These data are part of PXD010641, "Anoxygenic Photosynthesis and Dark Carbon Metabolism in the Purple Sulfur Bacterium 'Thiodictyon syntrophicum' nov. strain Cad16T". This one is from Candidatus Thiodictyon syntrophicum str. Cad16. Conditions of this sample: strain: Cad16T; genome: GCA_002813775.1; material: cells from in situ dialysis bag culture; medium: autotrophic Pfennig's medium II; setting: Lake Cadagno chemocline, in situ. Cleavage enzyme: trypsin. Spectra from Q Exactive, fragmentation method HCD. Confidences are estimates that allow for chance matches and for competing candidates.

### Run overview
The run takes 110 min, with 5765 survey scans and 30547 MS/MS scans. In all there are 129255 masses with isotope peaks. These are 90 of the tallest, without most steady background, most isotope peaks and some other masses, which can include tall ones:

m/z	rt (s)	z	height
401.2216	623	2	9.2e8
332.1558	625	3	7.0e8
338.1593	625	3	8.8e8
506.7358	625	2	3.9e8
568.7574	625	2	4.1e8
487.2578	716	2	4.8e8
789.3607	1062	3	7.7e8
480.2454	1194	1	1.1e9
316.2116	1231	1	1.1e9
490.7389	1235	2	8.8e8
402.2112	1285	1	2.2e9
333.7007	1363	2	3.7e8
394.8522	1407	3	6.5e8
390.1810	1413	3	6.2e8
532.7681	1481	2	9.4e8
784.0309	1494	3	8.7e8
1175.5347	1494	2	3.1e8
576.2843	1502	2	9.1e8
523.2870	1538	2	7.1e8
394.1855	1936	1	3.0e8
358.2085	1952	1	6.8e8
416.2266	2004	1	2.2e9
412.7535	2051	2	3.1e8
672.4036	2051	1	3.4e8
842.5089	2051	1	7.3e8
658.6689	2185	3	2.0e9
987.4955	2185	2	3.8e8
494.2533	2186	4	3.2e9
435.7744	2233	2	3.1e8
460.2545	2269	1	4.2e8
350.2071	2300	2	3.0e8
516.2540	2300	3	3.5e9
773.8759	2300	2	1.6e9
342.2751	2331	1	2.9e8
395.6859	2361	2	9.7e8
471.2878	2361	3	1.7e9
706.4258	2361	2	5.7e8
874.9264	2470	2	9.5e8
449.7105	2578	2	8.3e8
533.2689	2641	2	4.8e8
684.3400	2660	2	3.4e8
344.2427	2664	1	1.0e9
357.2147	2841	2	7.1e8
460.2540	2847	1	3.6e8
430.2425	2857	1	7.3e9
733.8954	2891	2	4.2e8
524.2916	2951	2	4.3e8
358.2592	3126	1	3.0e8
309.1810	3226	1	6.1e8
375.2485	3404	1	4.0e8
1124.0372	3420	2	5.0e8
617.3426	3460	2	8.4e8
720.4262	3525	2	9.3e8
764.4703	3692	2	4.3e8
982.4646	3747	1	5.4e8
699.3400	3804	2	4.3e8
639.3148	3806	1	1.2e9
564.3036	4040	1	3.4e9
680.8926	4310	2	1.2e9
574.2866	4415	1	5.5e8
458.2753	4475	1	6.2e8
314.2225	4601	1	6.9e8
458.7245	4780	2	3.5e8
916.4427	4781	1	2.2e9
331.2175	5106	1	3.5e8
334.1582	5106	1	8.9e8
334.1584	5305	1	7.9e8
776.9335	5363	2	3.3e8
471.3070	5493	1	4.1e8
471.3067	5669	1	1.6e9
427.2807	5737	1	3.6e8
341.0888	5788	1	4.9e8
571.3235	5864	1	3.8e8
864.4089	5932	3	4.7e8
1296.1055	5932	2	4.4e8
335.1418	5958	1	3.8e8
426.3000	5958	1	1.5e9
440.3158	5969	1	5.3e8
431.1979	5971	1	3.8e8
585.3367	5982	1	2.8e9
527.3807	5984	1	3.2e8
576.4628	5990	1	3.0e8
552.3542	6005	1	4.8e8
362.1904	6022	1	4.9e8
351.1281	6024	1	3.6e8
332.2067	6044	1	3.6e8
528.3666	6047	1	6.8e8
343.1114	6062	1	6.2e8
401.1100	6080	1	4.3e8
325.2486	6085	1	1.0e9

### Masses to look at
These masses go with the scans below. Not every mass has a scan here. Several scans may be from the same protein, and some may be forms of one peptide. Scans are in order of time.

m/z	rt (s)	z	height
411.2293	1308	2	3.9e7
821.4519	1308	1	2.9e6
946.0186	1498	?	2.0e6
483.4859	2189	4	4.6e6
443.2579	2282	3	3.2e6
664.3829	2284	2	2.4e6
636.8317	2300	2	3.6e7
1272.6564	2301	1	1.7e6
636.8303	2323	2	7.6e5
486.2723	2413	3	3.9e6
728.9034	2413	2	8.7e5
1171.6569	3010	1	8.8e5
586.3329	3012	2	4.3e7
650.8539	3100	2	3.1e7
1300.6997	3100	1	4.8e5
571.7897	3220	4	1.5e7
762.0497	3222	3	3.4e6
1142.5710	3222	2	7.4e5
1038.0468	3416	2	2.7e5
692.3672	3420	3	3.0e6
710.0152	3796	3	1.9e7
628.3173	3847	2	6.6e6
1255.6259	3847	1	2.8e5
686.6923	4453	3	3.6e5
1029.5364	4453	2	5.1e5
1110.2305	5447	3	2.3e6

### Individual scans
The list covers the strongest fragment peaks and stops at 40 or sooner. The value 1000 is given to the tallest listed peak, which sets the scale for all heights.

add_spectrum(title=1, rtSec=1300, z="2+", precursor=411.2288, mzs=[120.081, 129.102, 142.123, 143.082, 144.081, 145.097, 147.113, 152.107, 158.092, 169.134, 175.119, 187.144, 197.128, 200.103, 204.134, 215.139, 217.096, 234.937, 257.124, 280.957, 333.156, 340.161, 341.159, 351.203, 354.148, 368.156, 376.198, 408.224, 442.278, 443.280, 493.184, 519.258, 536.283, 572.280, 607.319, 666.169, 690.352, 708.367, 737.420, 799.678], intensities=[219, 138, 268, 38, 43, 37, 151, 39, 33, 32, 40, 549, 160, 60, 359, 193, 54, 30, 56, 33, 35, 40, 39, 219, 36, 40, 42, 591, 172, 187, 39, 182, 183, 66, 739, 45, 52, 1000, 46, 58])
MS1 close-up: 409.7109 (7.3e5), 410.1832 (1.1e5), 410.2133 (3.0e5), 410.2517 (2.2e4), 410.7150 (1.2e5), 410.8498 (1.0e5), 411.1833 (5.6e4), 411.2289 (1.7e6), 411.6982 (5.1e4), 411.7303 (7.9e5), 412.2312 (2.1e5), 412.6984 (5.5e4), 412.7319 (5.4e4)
Best candidate: ITAQGFGK 99%
Peak identities: 120.081 -> imm(F) | 129.102 -> y1-H2O | 147.113 -> y1 | 187.144 -> a2 | 197.128 -> b2-H2O | 200.103 -> internal AQ | 204.134 -> y2 | 215.139 -> b2 | 257.124 -> internal AQG | 333.156 -> internal QGF | 351.203 -> y3 | 408.224 -> y4 | 519.258 -> y5-NH3 | 536.283 -> y5 | 607.319 -> y6 | 690.352 -> y7-H2O | 708.367 -> y7

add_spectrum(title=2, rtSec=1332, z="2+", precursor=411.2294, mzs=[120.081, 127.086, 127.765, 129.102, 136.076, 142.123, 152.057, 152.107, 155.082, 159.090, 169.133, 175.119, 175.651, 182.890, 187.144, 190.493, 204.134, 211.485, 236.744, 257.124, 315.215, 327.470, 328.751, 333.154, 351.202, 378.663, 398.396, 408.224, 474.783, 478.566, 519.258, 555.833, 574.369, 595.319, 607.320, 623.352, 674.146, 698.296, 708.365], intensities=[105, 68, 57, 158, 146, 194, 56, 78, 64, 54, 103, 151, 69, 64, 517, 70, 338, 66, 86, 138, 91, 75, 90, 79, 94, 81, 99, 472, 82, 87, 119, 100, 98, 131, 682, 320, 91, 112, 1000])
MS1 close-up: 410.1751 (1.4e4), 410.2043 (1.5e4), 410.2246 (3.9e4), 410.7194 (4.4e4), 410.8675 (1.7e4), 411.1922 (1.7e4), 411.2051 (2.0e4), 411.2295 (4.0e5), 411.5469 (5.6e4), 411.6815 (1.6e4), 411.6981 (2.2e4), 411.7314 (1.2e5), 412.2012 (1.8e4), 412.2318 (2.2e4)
The same precursor as scan 1. Shared peaks include that scan's y2, y3, y4, y6 and y7.
Best candidate: ITAQGFGK 99%
Peak identities: 120.081 -> imm(F) | 129.102 -> y1-H2O | 187.144 -> a2 | 204.134 -> y2 | 257.124 -> internal AQG | 333.154 -> internal QGF | 351.202 -> y3 | 408.224 -> y4 | 519.258 -> y5-NH3 | 607.320 -> y6 | 708.365 -> y7

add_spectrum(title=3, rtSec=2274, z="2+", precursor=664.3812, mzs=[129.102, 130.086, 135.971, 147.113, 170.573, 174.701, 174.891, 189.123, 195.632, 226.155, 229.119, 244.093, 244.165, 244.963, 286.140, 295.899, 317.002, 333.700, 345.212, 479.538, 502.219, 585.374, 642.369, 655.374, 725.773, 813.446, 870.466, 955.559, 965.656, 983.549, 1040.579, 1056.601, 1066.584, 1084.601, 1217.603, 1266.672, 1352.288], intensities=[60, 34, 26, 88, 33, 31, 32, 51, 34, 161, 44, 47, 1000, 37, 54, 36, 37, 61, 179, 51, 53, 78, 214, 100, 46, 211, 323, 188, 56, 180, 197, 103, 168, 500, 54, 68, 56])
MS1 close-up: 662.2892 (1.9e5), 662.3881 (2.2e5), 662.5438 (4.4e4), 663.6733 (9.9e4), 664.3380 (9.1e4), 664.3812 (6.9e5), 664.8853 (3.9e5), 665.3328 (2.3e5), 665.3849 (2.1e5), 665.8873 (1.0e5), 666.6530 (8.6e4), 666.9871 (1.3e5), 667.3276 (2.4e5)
Best candidate: RVEVTVEGITPK 90%
Peak identities: 129.102 -> y1-H2O | 130.086 -> y1-NH3 | 147.113 -> y1 | 226.155 -> y2-H2O | 229.119 -> internal VE | 244.165 -> y2 | 286.140 -> internal VEG | 333.700 -> b6-H2O++ | 345.212 -> y3 | 655.374 -> precursor-H2O++ | 813.446 -> b7 | 870.466 -> b8 | 955.559 -> a9 | 983.549 -> b9 | 1056.601 -> a10 | 1066.584 -> b10-H2O | 1084.601 -> b10

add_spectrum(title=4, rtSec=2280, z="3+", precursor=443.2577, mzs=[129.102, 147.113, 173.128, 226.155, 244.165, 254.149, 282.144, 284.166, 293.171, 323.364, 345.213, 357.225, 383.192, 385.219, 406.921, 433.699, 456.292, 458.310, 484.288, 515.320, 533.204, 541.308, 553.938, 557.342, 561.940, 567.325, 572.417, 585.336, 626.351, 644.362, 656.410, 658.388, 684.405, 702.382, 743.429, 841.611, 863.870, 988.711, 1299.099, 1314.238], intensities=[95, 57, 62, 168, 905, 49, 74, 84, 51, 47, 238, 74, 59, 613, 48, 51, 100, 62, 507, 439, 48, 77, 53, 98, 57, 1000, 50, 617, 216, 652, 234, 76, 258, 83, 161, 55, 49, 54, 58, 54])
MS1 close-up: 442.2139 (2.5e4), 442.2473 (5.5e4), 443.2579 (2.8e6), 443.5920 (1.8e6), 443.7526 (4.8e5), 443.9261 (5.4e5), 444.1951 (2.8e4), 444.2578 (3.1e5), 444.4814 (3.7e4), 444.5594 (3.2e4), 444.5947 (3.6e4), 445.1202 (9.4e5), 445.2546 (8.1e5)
Same neutral mass as scan 3, at another charge and at about the same time. Recurring here: scan 3's y1, y2 and y3.
Best candidate: RVEVTVEGITPK 99%
Peak identities: 129.102 -> y1-H2O | 147.113 -> y1 | 226.155 -> y2-H2O | 244.165 -> y2 | 284.166 -> b5-H2O++ | 293.171 -> b5++ | 345.213 -> y3 | 357.225 -> a3 | 385.219 -> b3 | 456.292 -> a4 | 484.288 -> b4 | 515.320 -> y5 | 557.342 -> a5 | 567.325 -> b5-H2O | 585.336 -> b5 | 626.351 -> y6-H2O | 644.362 -> y6 | 656.410 -> a6 | 684.405 -> b6 | 743.429 -> y7

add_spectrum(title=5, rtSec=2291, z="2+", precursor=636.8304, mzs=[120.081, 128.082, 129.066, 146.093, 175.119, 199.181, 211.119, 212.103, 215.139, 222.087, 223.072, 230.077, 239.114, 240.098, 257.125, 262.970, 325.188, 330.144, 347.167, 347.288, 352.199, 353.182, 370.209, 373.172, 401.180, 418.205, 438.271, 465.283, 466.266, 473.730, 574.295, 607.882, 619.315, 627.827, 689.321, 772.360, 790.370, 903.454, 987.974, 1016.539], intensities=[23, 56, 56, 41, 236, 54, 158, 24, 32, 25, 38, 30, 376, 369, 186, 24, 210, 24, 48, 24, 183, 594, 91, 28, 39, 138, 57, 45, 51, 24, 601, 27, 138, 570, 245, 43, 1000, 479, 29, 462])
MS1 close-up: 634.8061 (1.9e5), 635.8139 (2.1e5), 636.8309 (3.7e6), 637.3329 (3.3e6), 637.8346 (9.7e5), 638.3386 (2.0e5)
Best candidate: QQLITDGVAGDR 99%
Peak identities: 129.066 -> internal AG | 175.119 -> y1 | 215.139 -> internal IT | 239.114 -> b2-H2O | 240.098 -> b2-NH3 | 257.125 -> b2 | 330.144 -> y3-NH3 | 347.167 -> y3 | 352.199 -> b3-H2O | 353.182 -> b3-NH3 | 370.209 -> b3 | 373.172 -> internal TDGV | 401.180 -> y4-NH3 | 418.205 -> y4 | 465.283 -> b4-H2O | 466.266 -> b4-NH3 | 574.295 -> y6 | 627.827 -> precursor-H2O++ | 689.321 -> y7 | 772.360 -> y8-H2O | 790.370 -> y8 | 903.454 -> y9 | 1016.539 -> y10

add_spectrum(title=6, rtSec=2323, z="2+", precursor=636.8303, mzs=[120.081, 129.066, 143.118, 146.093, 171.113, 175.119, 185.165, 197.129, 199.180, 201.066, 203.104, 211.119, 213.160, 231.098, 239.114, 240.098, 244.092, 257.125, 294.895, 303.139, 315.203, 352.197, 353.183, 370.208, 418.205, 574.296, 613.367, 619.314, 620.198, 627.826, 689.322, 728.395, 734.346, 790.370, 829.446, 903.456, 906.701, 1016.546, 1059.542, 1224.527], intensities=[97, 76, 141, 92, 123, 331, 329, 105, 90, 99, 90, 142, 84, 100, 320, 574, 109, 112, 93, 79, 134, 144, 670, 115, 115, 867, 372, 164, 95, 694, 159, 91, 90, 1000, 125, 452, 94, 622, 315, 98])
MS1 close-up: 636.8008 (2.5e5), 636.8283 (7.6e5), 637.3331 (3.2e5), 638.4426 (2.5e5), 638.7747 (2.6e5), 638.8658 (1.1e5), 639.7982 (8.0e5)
The same precursor as scan 5. The peaks in common include that scan's b3, y1, y4, y6, y7, y8, y9 and y10.
Best candidate: QQLITDGVAGDR 99%
Peak identities: 129.066 -> internal AG | 143.118 -> internal VA-CO | 171.113 -> internal VA | 175.119 -> y1 | 239.114 -> b2-H2O | 240.098 -> b2-NH3 | 244.092 -> internal AGD | 257.125 -> b2 | 352.197 -> b3-H2O | 353.183 -> b3-NH3 | 370.208 -> b3 | 418.205 -> y4 | 574.296 -> y6 | 627.826 -> precursor-H2O++ | 689.322 -> y7 | 790.370 -> y8 | 903.456 -> y9 | 1016.546 -> y10

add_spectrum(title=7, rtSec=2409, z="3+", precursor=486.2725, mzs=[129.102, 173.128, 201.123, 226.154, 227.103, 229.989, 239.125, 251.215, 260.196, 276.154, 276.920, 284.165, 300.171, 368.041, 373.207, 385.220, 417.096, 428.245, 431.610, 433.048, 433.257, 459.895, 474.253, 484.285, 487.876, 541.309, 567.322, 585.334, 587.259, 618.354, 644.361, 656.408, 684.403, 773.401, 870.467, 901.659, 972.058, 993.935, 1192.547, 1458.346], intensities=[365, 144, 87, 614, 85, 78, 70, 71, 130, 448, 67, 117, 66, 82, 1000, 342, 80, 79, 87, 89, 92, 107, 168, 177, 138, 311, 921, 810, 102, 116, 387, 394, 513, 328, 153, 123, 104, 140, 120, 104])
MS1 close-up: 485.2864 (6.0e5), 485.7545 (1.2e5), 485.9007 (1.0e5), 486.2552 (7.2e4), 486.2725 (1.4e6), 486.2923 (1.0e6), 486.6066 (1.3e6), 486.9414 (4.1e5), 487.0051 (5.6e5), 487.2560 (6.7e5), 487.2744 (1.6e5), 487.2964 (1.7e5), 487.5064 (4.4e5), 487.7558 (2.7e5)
Relative to scan 4, this peptide measures about 129.04 Da heavier. Shared peaks include scan 4's b3, b4, b5 and b6. Moved by the same mass: that scan's y1 to 276.154 (y2 here), y2 to 373.207 (y3 here), y3 to 474.253 (y4 here), y5 to 644.361 (y6 here), y6 to 773.401 (y7 here).
Best candidate: RVEVTVEGITPKE 99%
Peak identities: 173.128 -> internal VT-CO | 201.123 -> internal VT | 226.154 -> internal PK | 276.154 -> y2 | 284.165 -> b5-H2O++ | 373.207 -> y3 | 385.220 -> b3 | 474.253 -> y4 | 484.285 -> b4 | 567.322 -> b5-H2O | 585.334 -> b5 | 644.361 -> y6 | 656.408 -> a6 | 684.403 -> b6 | 773.401 -> y7 | 870.467 -> b8

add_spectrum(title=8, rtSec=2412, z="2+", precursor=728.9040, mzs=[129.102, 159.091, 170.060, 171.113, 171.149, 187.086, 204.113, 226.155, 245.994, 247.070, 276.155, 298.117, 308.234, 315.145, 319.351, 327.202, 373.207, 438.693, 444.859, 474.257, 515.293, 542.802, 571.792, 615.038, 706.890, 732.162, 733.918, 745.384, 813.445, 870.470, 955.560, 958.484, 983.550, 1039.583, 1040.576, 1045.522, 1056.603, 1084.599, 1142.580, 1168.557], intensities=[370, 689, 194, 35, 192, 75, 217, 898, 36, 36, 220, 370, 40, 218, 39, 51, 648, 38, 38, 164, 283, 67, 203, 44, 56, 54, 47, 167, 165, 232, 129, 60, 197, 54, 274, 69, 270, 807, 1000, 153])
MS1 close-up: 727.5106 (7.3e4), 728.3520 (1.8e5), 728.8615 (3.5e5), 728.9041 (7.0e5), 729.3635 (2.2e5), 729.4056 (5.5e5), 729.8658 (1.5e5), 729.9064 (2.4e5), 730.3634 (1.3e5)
Same neutral mass as scan 7, at another charge and at about the same time. Recurring here: that scan's b8, y2, y3 and y4.
Best candidate: RVEVTVEGITPKE 90%
Peak identities: 276.155 -> y2 | 327.202 -> internal TPK | 373.207 -> y3 | 474.257 -> y4 | 542.802 -> b10++ | 813.445 -> b7 | 870.470 -> b8 | 955.560 -> a9 | 983.550 -> b9 | 1056.603 -> a10 | 1084.599 -> b10

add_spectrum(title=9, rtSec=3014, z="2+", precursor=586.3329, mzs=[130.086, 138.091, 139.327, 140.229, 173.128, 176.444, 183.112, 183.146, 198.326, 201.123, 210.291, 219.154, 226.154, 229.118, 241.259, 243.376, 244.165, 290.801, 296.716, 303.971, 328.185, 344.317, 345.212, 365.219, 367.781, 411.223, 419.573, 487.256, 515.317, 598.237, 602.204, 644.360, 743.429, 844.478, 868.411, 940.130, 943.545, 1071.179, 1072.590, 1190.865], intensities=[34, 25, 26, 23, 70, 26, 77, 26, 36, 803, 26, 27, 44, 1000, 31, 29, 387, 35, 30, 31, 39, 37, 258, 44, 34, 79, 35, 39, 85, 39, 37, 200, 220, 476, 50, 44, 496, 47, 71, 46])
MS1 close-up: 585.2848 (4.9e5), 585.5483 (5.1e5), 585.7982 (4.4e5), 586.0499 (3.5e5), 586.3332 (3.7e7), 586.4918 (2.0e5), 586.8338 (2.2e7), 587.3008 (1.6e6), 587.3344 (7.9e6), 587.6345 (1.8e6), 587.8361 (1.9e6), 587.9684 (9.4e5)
Compared with scan 4, the neutral mass is about 156.10 Da lighter. Recurring here: that scan's y2, y3, y5, y6 and y7. Shifted by that mass: scan 4's b3 to 229.118 (b2 here), b4 to 328.185 (b3 here).
Best candidate: VEVTVEGITPK 99%
Peak identities: 130.086 -> y1-NH3 | 201.123 -> a2 | 226.154 -> y2-H2O | 229.118 -> b2 | 244.165 -> y2 | 328.185 -> b3 | 345.212 -> y3 | 411.223 -> b4-H2O | 515.317 -> y5 | 644.360 -> y6 | 743.429 -> y7 | 844.478 -> y8 | 943.545 -> y9 | 1072.590 -> y10

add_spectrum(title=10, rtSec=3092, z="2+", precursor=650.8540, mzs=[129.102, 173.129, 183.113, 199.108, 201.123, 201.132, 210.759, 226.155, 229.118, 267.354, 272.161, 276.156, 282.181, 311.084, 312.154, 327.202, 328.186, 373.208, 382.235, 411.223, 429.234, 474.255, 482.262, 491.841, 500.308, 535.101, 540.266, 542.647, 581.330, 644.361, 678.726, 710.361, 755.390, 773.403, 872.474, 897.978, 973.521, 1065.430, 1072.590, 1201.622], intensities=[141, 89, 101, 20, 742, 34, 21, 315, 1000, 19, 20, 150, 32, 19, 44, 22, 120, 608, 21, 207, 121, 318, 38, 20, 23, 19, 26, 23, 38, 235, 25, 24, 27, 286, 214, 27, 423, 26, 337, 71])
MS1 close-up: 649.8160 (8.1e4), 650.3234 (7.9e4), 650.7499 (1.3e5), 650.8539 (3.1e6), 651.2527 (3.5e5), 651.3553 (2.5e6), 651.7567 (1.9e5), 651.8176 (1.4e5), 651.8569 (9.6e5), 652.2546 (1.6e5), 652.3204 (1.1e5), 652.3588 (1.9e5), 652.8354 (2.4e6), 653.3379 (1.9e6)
Compared with scan 9, this peptide measures about 129.04 Da heavier. Recurring here: scan 9's b2 and b3. Shifted by that mass: scan 9's y2 to 373.208 (y3 here), y3 to 474.255 (y4 here), y5 to 644.361 (y6 here), y6 to 773.403 (y7 here), y7 to 872.474 (y8 here).
Best candidate: VEVTVEGITPKE 99%
Peak identities: 199.108 -> internal TP | 201.123 -> a2 | 226.155 -> internal PK | 229.118 -> b2 | 272.161 -> internal GIT | 276.156 -> y2 | 327.202 -> internal TPK | 328.186 -> b3 | 373.208 -> y3 | 411.223 -> b4-H2O | 429.234 -> b4 | 474.255 -> y4 | 644.361 -> y6 | 755.390 -> y7-H2O | 773.403 -> y7 | 872.474 -> y8 | 973.521 -> y9 | 1072.590 -> y10 | 1201.622 -> y11

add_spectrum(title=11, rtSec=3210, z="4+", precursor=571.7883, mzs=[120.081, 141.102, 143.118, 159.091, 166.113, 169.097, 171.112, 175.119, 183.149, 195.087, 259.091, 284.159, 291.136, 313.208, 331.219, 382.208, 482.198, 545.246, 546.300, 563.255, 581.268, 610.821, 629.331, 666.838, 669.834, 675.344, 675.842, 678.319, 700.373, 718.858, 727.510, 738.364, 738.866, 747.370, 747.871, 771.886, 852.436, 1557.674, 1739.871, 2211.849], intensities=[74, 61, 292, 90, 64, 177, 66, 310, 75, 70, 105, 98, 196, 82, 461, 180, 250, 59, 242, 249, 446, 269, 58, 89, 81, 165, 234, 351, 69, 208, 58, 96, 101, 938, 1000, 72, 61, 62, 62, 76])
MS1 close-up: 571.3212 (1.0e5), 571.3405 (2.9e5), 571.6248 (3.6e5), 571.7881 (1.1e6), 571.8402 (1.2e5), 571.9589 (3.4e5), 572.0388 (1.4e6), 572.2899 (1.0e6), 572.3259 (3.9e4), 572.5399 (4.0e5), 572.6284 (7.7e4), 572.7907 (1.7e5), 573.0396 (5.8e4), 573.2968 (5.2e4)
Best candidate: VAGHTDPIGSEEFNLALSDRR 99%
Peak identities: 120.081 -> imm(F) | 143.118 -> a2 | 166.113 -> y2++ | 171.112 -> b2 | 175.119 -> y1 | 195.087 -> internal GH | 259.091 -> internal EE | 291.136 -> b6++ | 313.208 -> y2-H2O | 331.219 -> y2 | 546.300 -> y9++ | 563.255 -> b6-H2O | 581.268 -> b6 | 610.821 -> y10++ | 629.331 -> y5-NH3 | 675.344 -> y11++ | 675.842 -> y11++ isotope | 678.319 -> b7 | 700.373 -> y6-NH3 | 718.858 -> y12++ | 738.364 -> y13-H2O++ | 738.866 -> y13-H2O++ isotope | 747.370 -> y13++ | 747.871 -> y13++ isotope | 852.436 -> y15++

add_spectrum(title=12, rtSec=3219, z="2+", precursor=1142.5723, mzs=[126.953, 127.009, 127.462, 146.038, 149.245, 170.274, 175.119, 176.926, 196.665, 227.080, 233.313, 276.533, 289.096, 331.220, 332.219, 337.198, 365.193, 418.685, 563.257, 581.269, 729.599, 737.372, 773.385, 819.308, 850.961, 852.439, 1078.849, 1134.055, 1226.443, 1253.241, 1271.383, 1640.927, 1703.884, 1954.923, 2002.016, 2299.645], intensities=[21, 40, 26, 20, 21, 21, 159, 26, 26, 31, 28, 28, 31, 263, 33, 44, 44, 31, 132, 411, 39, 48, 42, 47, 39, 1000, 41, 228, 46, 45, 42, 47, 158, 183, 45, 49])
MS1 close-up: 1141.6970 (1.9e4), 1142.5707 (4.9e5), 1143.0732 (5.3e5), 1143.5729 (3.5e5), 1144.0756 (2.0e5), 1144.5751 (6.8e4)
Same neutral mass as scan 11, in a different charge state and at about the same time. Recurring here: that scan's b6, y1, y2 and y15++.
Best candidate: VAGHTDPIGSEEFNLALSDRR 60%
Peak identities: 175.119 -> y1 | 331.220 -> y2 | 337.198 -> a4 | 365.193 -> b4 | 563.257 -> b6-H2O | 581.269 -> b6 | 852.439 -> y15++ | 1134.055 -> precursor-NH3++ | 1703.884 -> y15

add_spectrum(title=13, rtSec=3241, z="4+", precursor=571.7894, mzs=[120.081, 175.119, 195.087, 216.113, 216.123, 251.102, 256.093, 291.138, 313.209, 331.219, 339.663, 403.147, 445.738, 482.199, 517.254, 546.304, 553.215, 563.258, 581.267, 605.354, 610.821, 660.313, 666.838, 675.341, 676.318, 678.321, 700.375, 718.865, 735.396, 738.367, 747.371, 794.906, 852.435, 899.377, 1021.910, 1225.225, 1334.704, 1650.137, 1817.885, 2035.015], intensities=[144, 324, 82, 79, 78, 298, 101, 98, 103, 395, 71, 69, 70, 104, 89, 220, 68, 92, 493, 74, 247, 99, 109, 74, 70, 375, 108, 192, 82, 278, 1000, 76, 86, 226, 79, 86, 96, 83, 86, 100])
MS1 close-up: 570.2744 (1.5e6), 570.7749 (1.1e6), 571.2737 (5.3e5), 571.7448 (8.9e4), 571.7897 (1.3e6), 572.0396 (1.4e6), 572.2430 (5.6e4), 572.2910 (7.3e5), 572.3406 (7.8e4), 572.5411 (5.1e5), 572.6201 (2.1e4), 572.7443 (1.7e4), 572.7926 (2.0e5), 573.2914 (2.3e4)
Same precursor as scan 11. Shared peaks include scan 11's y1, y2, y9++, y10++, y11++, y12++, y13++ and y15++.
Best candidate: VAGHTDPIGSEEFNLALSDRR 99%
Peak identities: 120.081 -> imm(F) | 175.119 -> y1 | 195.087 -> internal GH | 216.123 -> y5+++ | 291.138 -> b6++ | 313.209 -> y2-H2O | 331.219 -> y2 | 339.663 -> b7++ | 403.147 -> internal GSEE | 546.304 -> y9++ | 563.258 -> b6-H2O | 581.267 -> b6 | 610.821 -> y10++ | 660.313 -> b7-H2O | 666.838 -> y11-NH3++ | 675.341 -> y11++ | 678.321 -> b7 | 700.375 -> y6-NH3 | 718.865 -> y12++ | 738.367 -> y13-H2O++ | 747.371 -> y13++ | 794.906 -> y14-H2O++ | 852.435 -> y15++

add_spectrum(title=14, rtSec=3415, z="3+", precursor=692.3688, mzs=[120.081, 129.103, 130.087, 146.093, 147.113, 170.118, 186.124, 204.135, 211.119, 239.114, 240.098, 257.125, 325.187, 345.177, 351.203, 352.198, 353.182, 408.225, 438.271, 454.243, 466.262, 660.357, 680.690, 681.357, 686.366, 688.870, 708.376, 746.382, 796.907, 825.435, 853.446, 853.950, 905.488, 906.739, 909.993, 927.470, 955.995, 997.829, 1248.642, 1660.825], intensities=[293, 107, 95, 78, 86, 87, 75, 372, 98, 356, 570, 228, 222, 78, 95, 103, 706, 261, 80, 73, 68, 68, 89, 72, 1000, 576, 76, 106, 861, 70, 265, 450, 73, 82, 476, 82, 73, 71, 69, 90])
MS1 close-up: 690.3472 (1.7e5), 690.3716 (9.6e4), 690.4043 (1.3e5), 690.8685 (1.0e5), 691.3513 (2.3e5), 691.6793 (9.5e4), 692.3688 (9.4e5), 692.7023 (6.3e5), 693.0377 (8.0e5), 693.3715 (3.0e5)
Against scan 2, the neutral mass is about 1253.64 Da heavier. Shared peaks include that scan's y2, y3, y4 and y7.
Best candidate: QQLITDGVAGDRITAQGFGK 99%
Peak identities: 120.081 -> imm(F) | 129.103 -> y1-H2O | 130.087 -> y1-NH3 | 147.113 -> y1 | 186.124 -> y2-H2O | 204.135 -> y2 | 239.114 -> b2-H2O | 240.098 -> b2-NH3 | 257.125 -> b2 | 351.203 -> y3 | 352.198 -> b3-H2O | 353.182 -> b3-NH3 | 408.225 -> y4 | 466.262 -> b4-NH3 | 660.357 -> y13++ | 681.357 -> b6-H2O | 686.366 -> precursor-H2O+++ | 688.870 -> y14++ | 708.376 -> y7 | 746.382 -> y15++ | 796.907 -> y16++ | 825.435 -> b16-H2O++ | 853.446 -> y17++ | 853.950 -> b17-H2O++ | 909.993 -> y18++ | 955.995 -> b19-H2O++

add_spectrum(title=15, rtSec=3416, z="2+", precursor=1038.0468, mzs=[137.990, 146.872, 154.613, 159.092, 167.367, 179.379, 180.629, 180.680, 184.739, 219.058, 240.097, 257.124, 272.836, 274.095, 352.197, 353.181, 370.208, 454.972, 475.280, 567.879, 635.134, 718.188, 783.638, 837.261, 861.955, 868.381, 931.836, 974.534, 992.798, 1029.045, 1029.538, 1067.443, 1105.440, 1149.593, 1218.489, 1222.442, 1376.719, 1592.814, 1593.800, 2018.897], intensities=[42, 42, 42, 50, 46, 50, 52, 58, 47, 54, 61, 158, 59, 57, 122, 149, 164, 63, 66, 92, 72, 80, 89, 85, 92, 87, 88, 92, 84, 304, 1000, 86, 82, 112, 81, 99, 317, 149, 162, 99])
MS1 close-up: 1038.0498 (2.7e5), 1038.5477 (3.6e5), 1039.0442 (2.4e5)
Against scan 5, this peptide measures about 802.43 Da heavier. Recurring here: scan 5's b2 and b3. Shifted by that mass: that scan's y3 to 1149.593 (y11 here), y6 to 1376.719 (y14 here), y8 to 1592.814 (y16 here).
Best candidate: QQLITDGVAGDRITAQGFGK 90%
Peak identities: 240.097 -> b2-NH3 | 257.124 -> b2 | 352.197 -> b3-H2O | 353.181 -> b3-NH3 | 370.208 -> b3 | 1029.045 -> precursor-H2O++ | 1029.538 -> precursor-NH3++ | 1149.593 -> y11 | 1376.719 -> y14 | 1592.814 -> y16

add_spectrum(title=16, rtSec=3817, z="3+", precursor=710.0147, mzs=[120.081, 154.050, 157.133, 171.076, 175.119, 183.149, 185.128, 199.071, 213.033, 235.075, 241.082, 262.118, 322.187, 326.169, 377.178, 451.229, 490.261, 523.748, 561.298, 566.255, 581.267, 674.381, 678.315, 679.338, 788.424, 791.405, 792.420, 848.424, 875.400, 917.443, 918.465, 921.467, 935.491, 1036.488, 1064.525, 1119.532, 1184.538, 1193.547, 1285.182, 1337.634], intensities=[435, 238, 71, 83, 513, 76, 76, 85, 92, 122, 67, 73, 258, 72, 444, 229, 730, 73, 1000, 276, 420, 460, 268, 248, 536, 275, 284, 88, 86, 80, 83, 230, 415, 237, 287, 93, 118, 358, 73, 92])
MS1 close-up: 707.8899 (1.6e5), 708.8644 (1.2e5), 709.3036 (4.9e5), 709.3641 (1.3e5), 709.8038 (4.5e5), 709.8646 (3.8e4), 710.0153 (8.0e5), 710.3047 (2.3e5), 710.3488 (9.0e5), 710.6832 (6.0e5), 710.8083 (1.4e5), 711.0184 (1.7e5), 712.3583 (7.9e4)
Relative to scan 11, this peptide measures about 156.10 Da lighter. Shared peaks include that scan's b6, b7 and y1.
Best candidate: VAGHTDPIGSEEFNLALSDR 99%
Peak identities: 120.081 -> imm(F) | 157.133 -> internal LA-CO | 175.119 -> y1 | 185.128 -> internal LA | 262.118 -> internal FN | 326.169 -> internal DPI | 377.178 -> y3 | 490.261 -> y4 | 523.748 -> b11-H2O++ | 561.298 -> y5 | 581.267 -> b6 | 674.381 -> y6 | 678.315 -> b7 | 788.424 -> y7 | 791.405 -> b8 | 848.424 -> b9 | 917.443 -> b10-H2O | 918.465 -> y8-NH3 | 935.491 -> y8 | 1193.547 -> b12 | 1337.634 -> y12
Likely co-fragmented peptide: SM(ox)M(ox)DELIDEFR, charge 2, m/z 709.30; its peaks: 235.075 -> b2 | 322.187 -> y2 | 451.229 -> y3 | 566.255 -> y4 | 679.338 -> y5 | 792.420 -> y6 | 921.467 -> y7 | 1036.488 -> y8

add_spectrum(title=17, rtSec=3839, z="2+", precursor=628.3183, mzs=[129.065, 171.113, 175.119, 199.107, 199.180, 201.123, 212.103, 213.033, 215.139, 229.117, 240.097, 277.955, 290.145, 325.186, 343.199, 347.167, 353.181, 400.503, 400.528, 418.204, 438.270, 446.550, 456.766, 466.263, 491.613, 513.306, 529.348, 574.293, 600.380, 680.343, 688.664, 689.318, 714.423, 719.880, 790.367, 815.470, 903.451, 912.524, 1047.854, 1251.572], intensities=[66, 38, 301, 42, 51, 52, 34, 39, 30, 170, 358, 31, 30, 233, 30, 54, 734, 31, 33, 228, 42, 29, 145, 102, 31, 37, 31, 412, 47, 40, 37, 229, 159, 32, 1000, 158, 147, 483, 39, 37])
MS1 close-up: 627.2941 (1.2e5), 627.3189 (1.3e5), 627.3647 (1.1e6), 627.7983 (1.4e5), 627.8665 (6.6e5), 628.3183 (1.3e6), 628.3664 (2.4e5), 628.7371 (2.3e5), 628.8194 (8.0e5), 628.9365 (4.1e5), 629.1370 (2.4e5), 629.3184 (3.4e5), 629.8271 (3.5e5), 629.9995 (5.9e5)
Against scan 6, this peptide measures about 17.02 Da lighter. Recurring here: that scan's y1, y4, y6, y7, y8 and y9. Shifted by that mass: that scan's b2 to 240.097, b3 to 353.181.
Best candidate: (pyro)-QQLITDGVAGDR 99%
Peak identities: 129.065 -> internal AG | 171.113 -> internal VA | 175.119 -> y1 | 212.103 -> a2 | 215.139 -> internal IT | 240.097 -> b2 | 290.145 -> y2 | 325.186 -> a3 | 347.167 -> y3 | 353.181 -> b3 | 418.204 -> y4 | 438.270 -> a4 | 466.263 -> b4 | 574.293 -> y6 | 689.318 -> y7 | 790.367 -> y8 | 903.451 -> y9
Likely co-fragmented peptide: IDLPTNAQLIR, charge 2, m/z 627.36; its peaks: 229.117 -> b2 | 529.348 -> y4 | 600.380 -> y5 | 714.423 -> y6 | 815.470 -> y7 | 912.524 -> y8

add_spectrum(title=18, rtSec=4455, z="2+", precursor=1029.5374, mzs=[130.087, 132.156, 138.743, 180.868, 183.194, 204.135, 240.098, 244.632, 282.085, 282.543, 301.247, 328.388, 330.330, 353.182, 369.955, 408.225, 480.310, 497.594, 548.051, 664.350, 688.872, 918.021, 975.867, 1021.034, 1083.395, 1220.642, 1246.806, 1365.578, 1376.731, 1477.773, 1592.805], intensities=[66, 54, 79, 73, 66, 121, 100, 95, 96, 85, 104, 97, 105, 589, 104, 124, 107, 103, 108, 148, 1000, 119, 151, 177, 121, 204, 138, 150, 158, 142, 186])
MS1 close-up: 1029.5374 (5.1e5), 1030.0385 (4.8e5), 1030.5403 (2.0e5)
Relative to scan 15, the neutral mass is about 17.02 Da lighter. The peaks in common include that scan's y14 and y16. Moved by the same mass: that scan's b2 to 240.098, b3 to 353.182.
Best candidate: (pyro)-QQLITDGVAGDRITAQGFGK 90%
Peak identities: 130.087 -> y1-NH3 | 204.135 -> y2 | 240.098 -> b2 | 353.182 -> b3 | 408.225 -> y4 | 688.872 -> y14++ | 1220.642 -> y12 | 1376.731 -> y14 | 1592.805 -> y16

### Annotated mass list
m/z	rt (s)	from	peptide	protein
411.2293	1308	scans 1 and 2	ITAQGFGK	OmpA-like domain-containing protein (A0A2K8U4C5)
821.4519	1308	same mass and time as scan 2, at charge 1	ITAQGFGK	OmpA-like domain-containing protein (A0A2K8U4C5)
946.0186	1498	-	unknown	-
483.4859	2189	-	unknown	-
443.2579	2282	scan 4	RVEVTVEGITPK	OmpA-like domain-containing protein (A0A2K8U4C5)
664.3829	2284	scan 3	RVEVTVEGITPK	OmpA-like domain-containing protein (A0A2K8U4C5)
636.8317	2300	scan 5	QQLITDGVAGDR	OmpA-like domain-containing protein (A0A2K8U4C5)
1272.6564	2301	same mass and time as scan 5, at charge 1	QQLITDGVAGDR	OmpA-like domain-containing protein (A0A2K8U4C5)
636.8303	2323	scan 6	QQLITDGVAGDR	OmpA-like domain-containing protein (A0A2K8U4C5)
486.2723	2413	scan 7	RVEVTVEGITPKE	OmpA-like domain-containing protein (A0A2K8U4C5)
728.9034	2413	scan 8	RVEVTVEGITPKE	OmpA-like domain-containing protein (A0A2K8U4C5)
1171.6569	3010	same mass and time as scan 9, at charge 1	VEVTVEGITPK	OmpA-like domain-containing protein (A0A2K8U4C5)
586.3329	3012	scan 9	VEVTVEGITPK	OmpA-like domain-containing protein (A0A2K8U4C5)
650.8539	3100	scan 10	VEVTVEGITPKE	OmpA-like domain-containing protein (A0A2K8U4C5)
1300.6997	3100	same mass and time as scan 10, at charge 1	VEVTVEGITPKE	OmpA-like domain-containing protein (A0A2K8U4C5)
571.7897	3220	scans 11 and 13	VAGHTDPIGSEEFNLALSDRR	OmpA-like domain-containing protein (A0A2K8U4C5)
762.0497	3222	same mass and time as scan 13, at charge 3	VAGHTDPIGSEEFNLALSDRR	OmpA-like domain-containing protein (A0A2K8U4C5)
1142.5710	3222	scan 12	VAGHTDPIGSEEFNLALSDRR (uncertain)	OmpA-like domain-containing protein (A0A2K8U4C5), if the peptide is right
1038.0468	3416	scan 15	QQLITDGVAGDRITAQGFGK	OmpA-like domain-containing protein (A0A2K8U4C5)
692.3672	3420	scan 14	QQLITDGVAGDRITAQGFGK	OmpA-like domain-containing protein (A0A2K8U4C5)
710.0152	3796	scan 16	VAGHTDPIGSEEFNLALSDR	OmpA-like domain-containing protein (A0A2K8U4C5)
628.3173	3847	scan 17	(pyro)-QQLITDGVAGDR	OmpA-like domain-containing protein (A0A2K8U4C5)
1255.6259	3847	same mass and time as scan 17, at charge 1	(pyro)-QQLITDGVAGDR	OmpA-like domain-containing protein (A0A2K8U4C5)
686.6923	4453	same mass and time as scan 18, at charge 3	(pyro)-QQLITDGVAGDRITAQGFGK	OmpA-like domain-containing protein (A0A2K8U4C5)
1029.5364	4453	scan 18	(pyro)-QQLITDGVAGDRITAQGFGK	OmpA-like domain-containing protein (A0A2K8U4C5)
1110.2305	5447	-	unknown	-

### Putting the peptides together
- Scans 1, 2, 3, 4, 5, 6, 7, 8, 9, 10, 11, 13, 14, 15, 16, 17 and 18: 9 peptides of OmpA-like domain-containing protein (THSYN_05430, A0A2K8U4C5, Candidatus Thiodictyon). These scans cover residues 267-287, 293-312 and 340-352 of its 352 residues. Scan 12 may belong here too.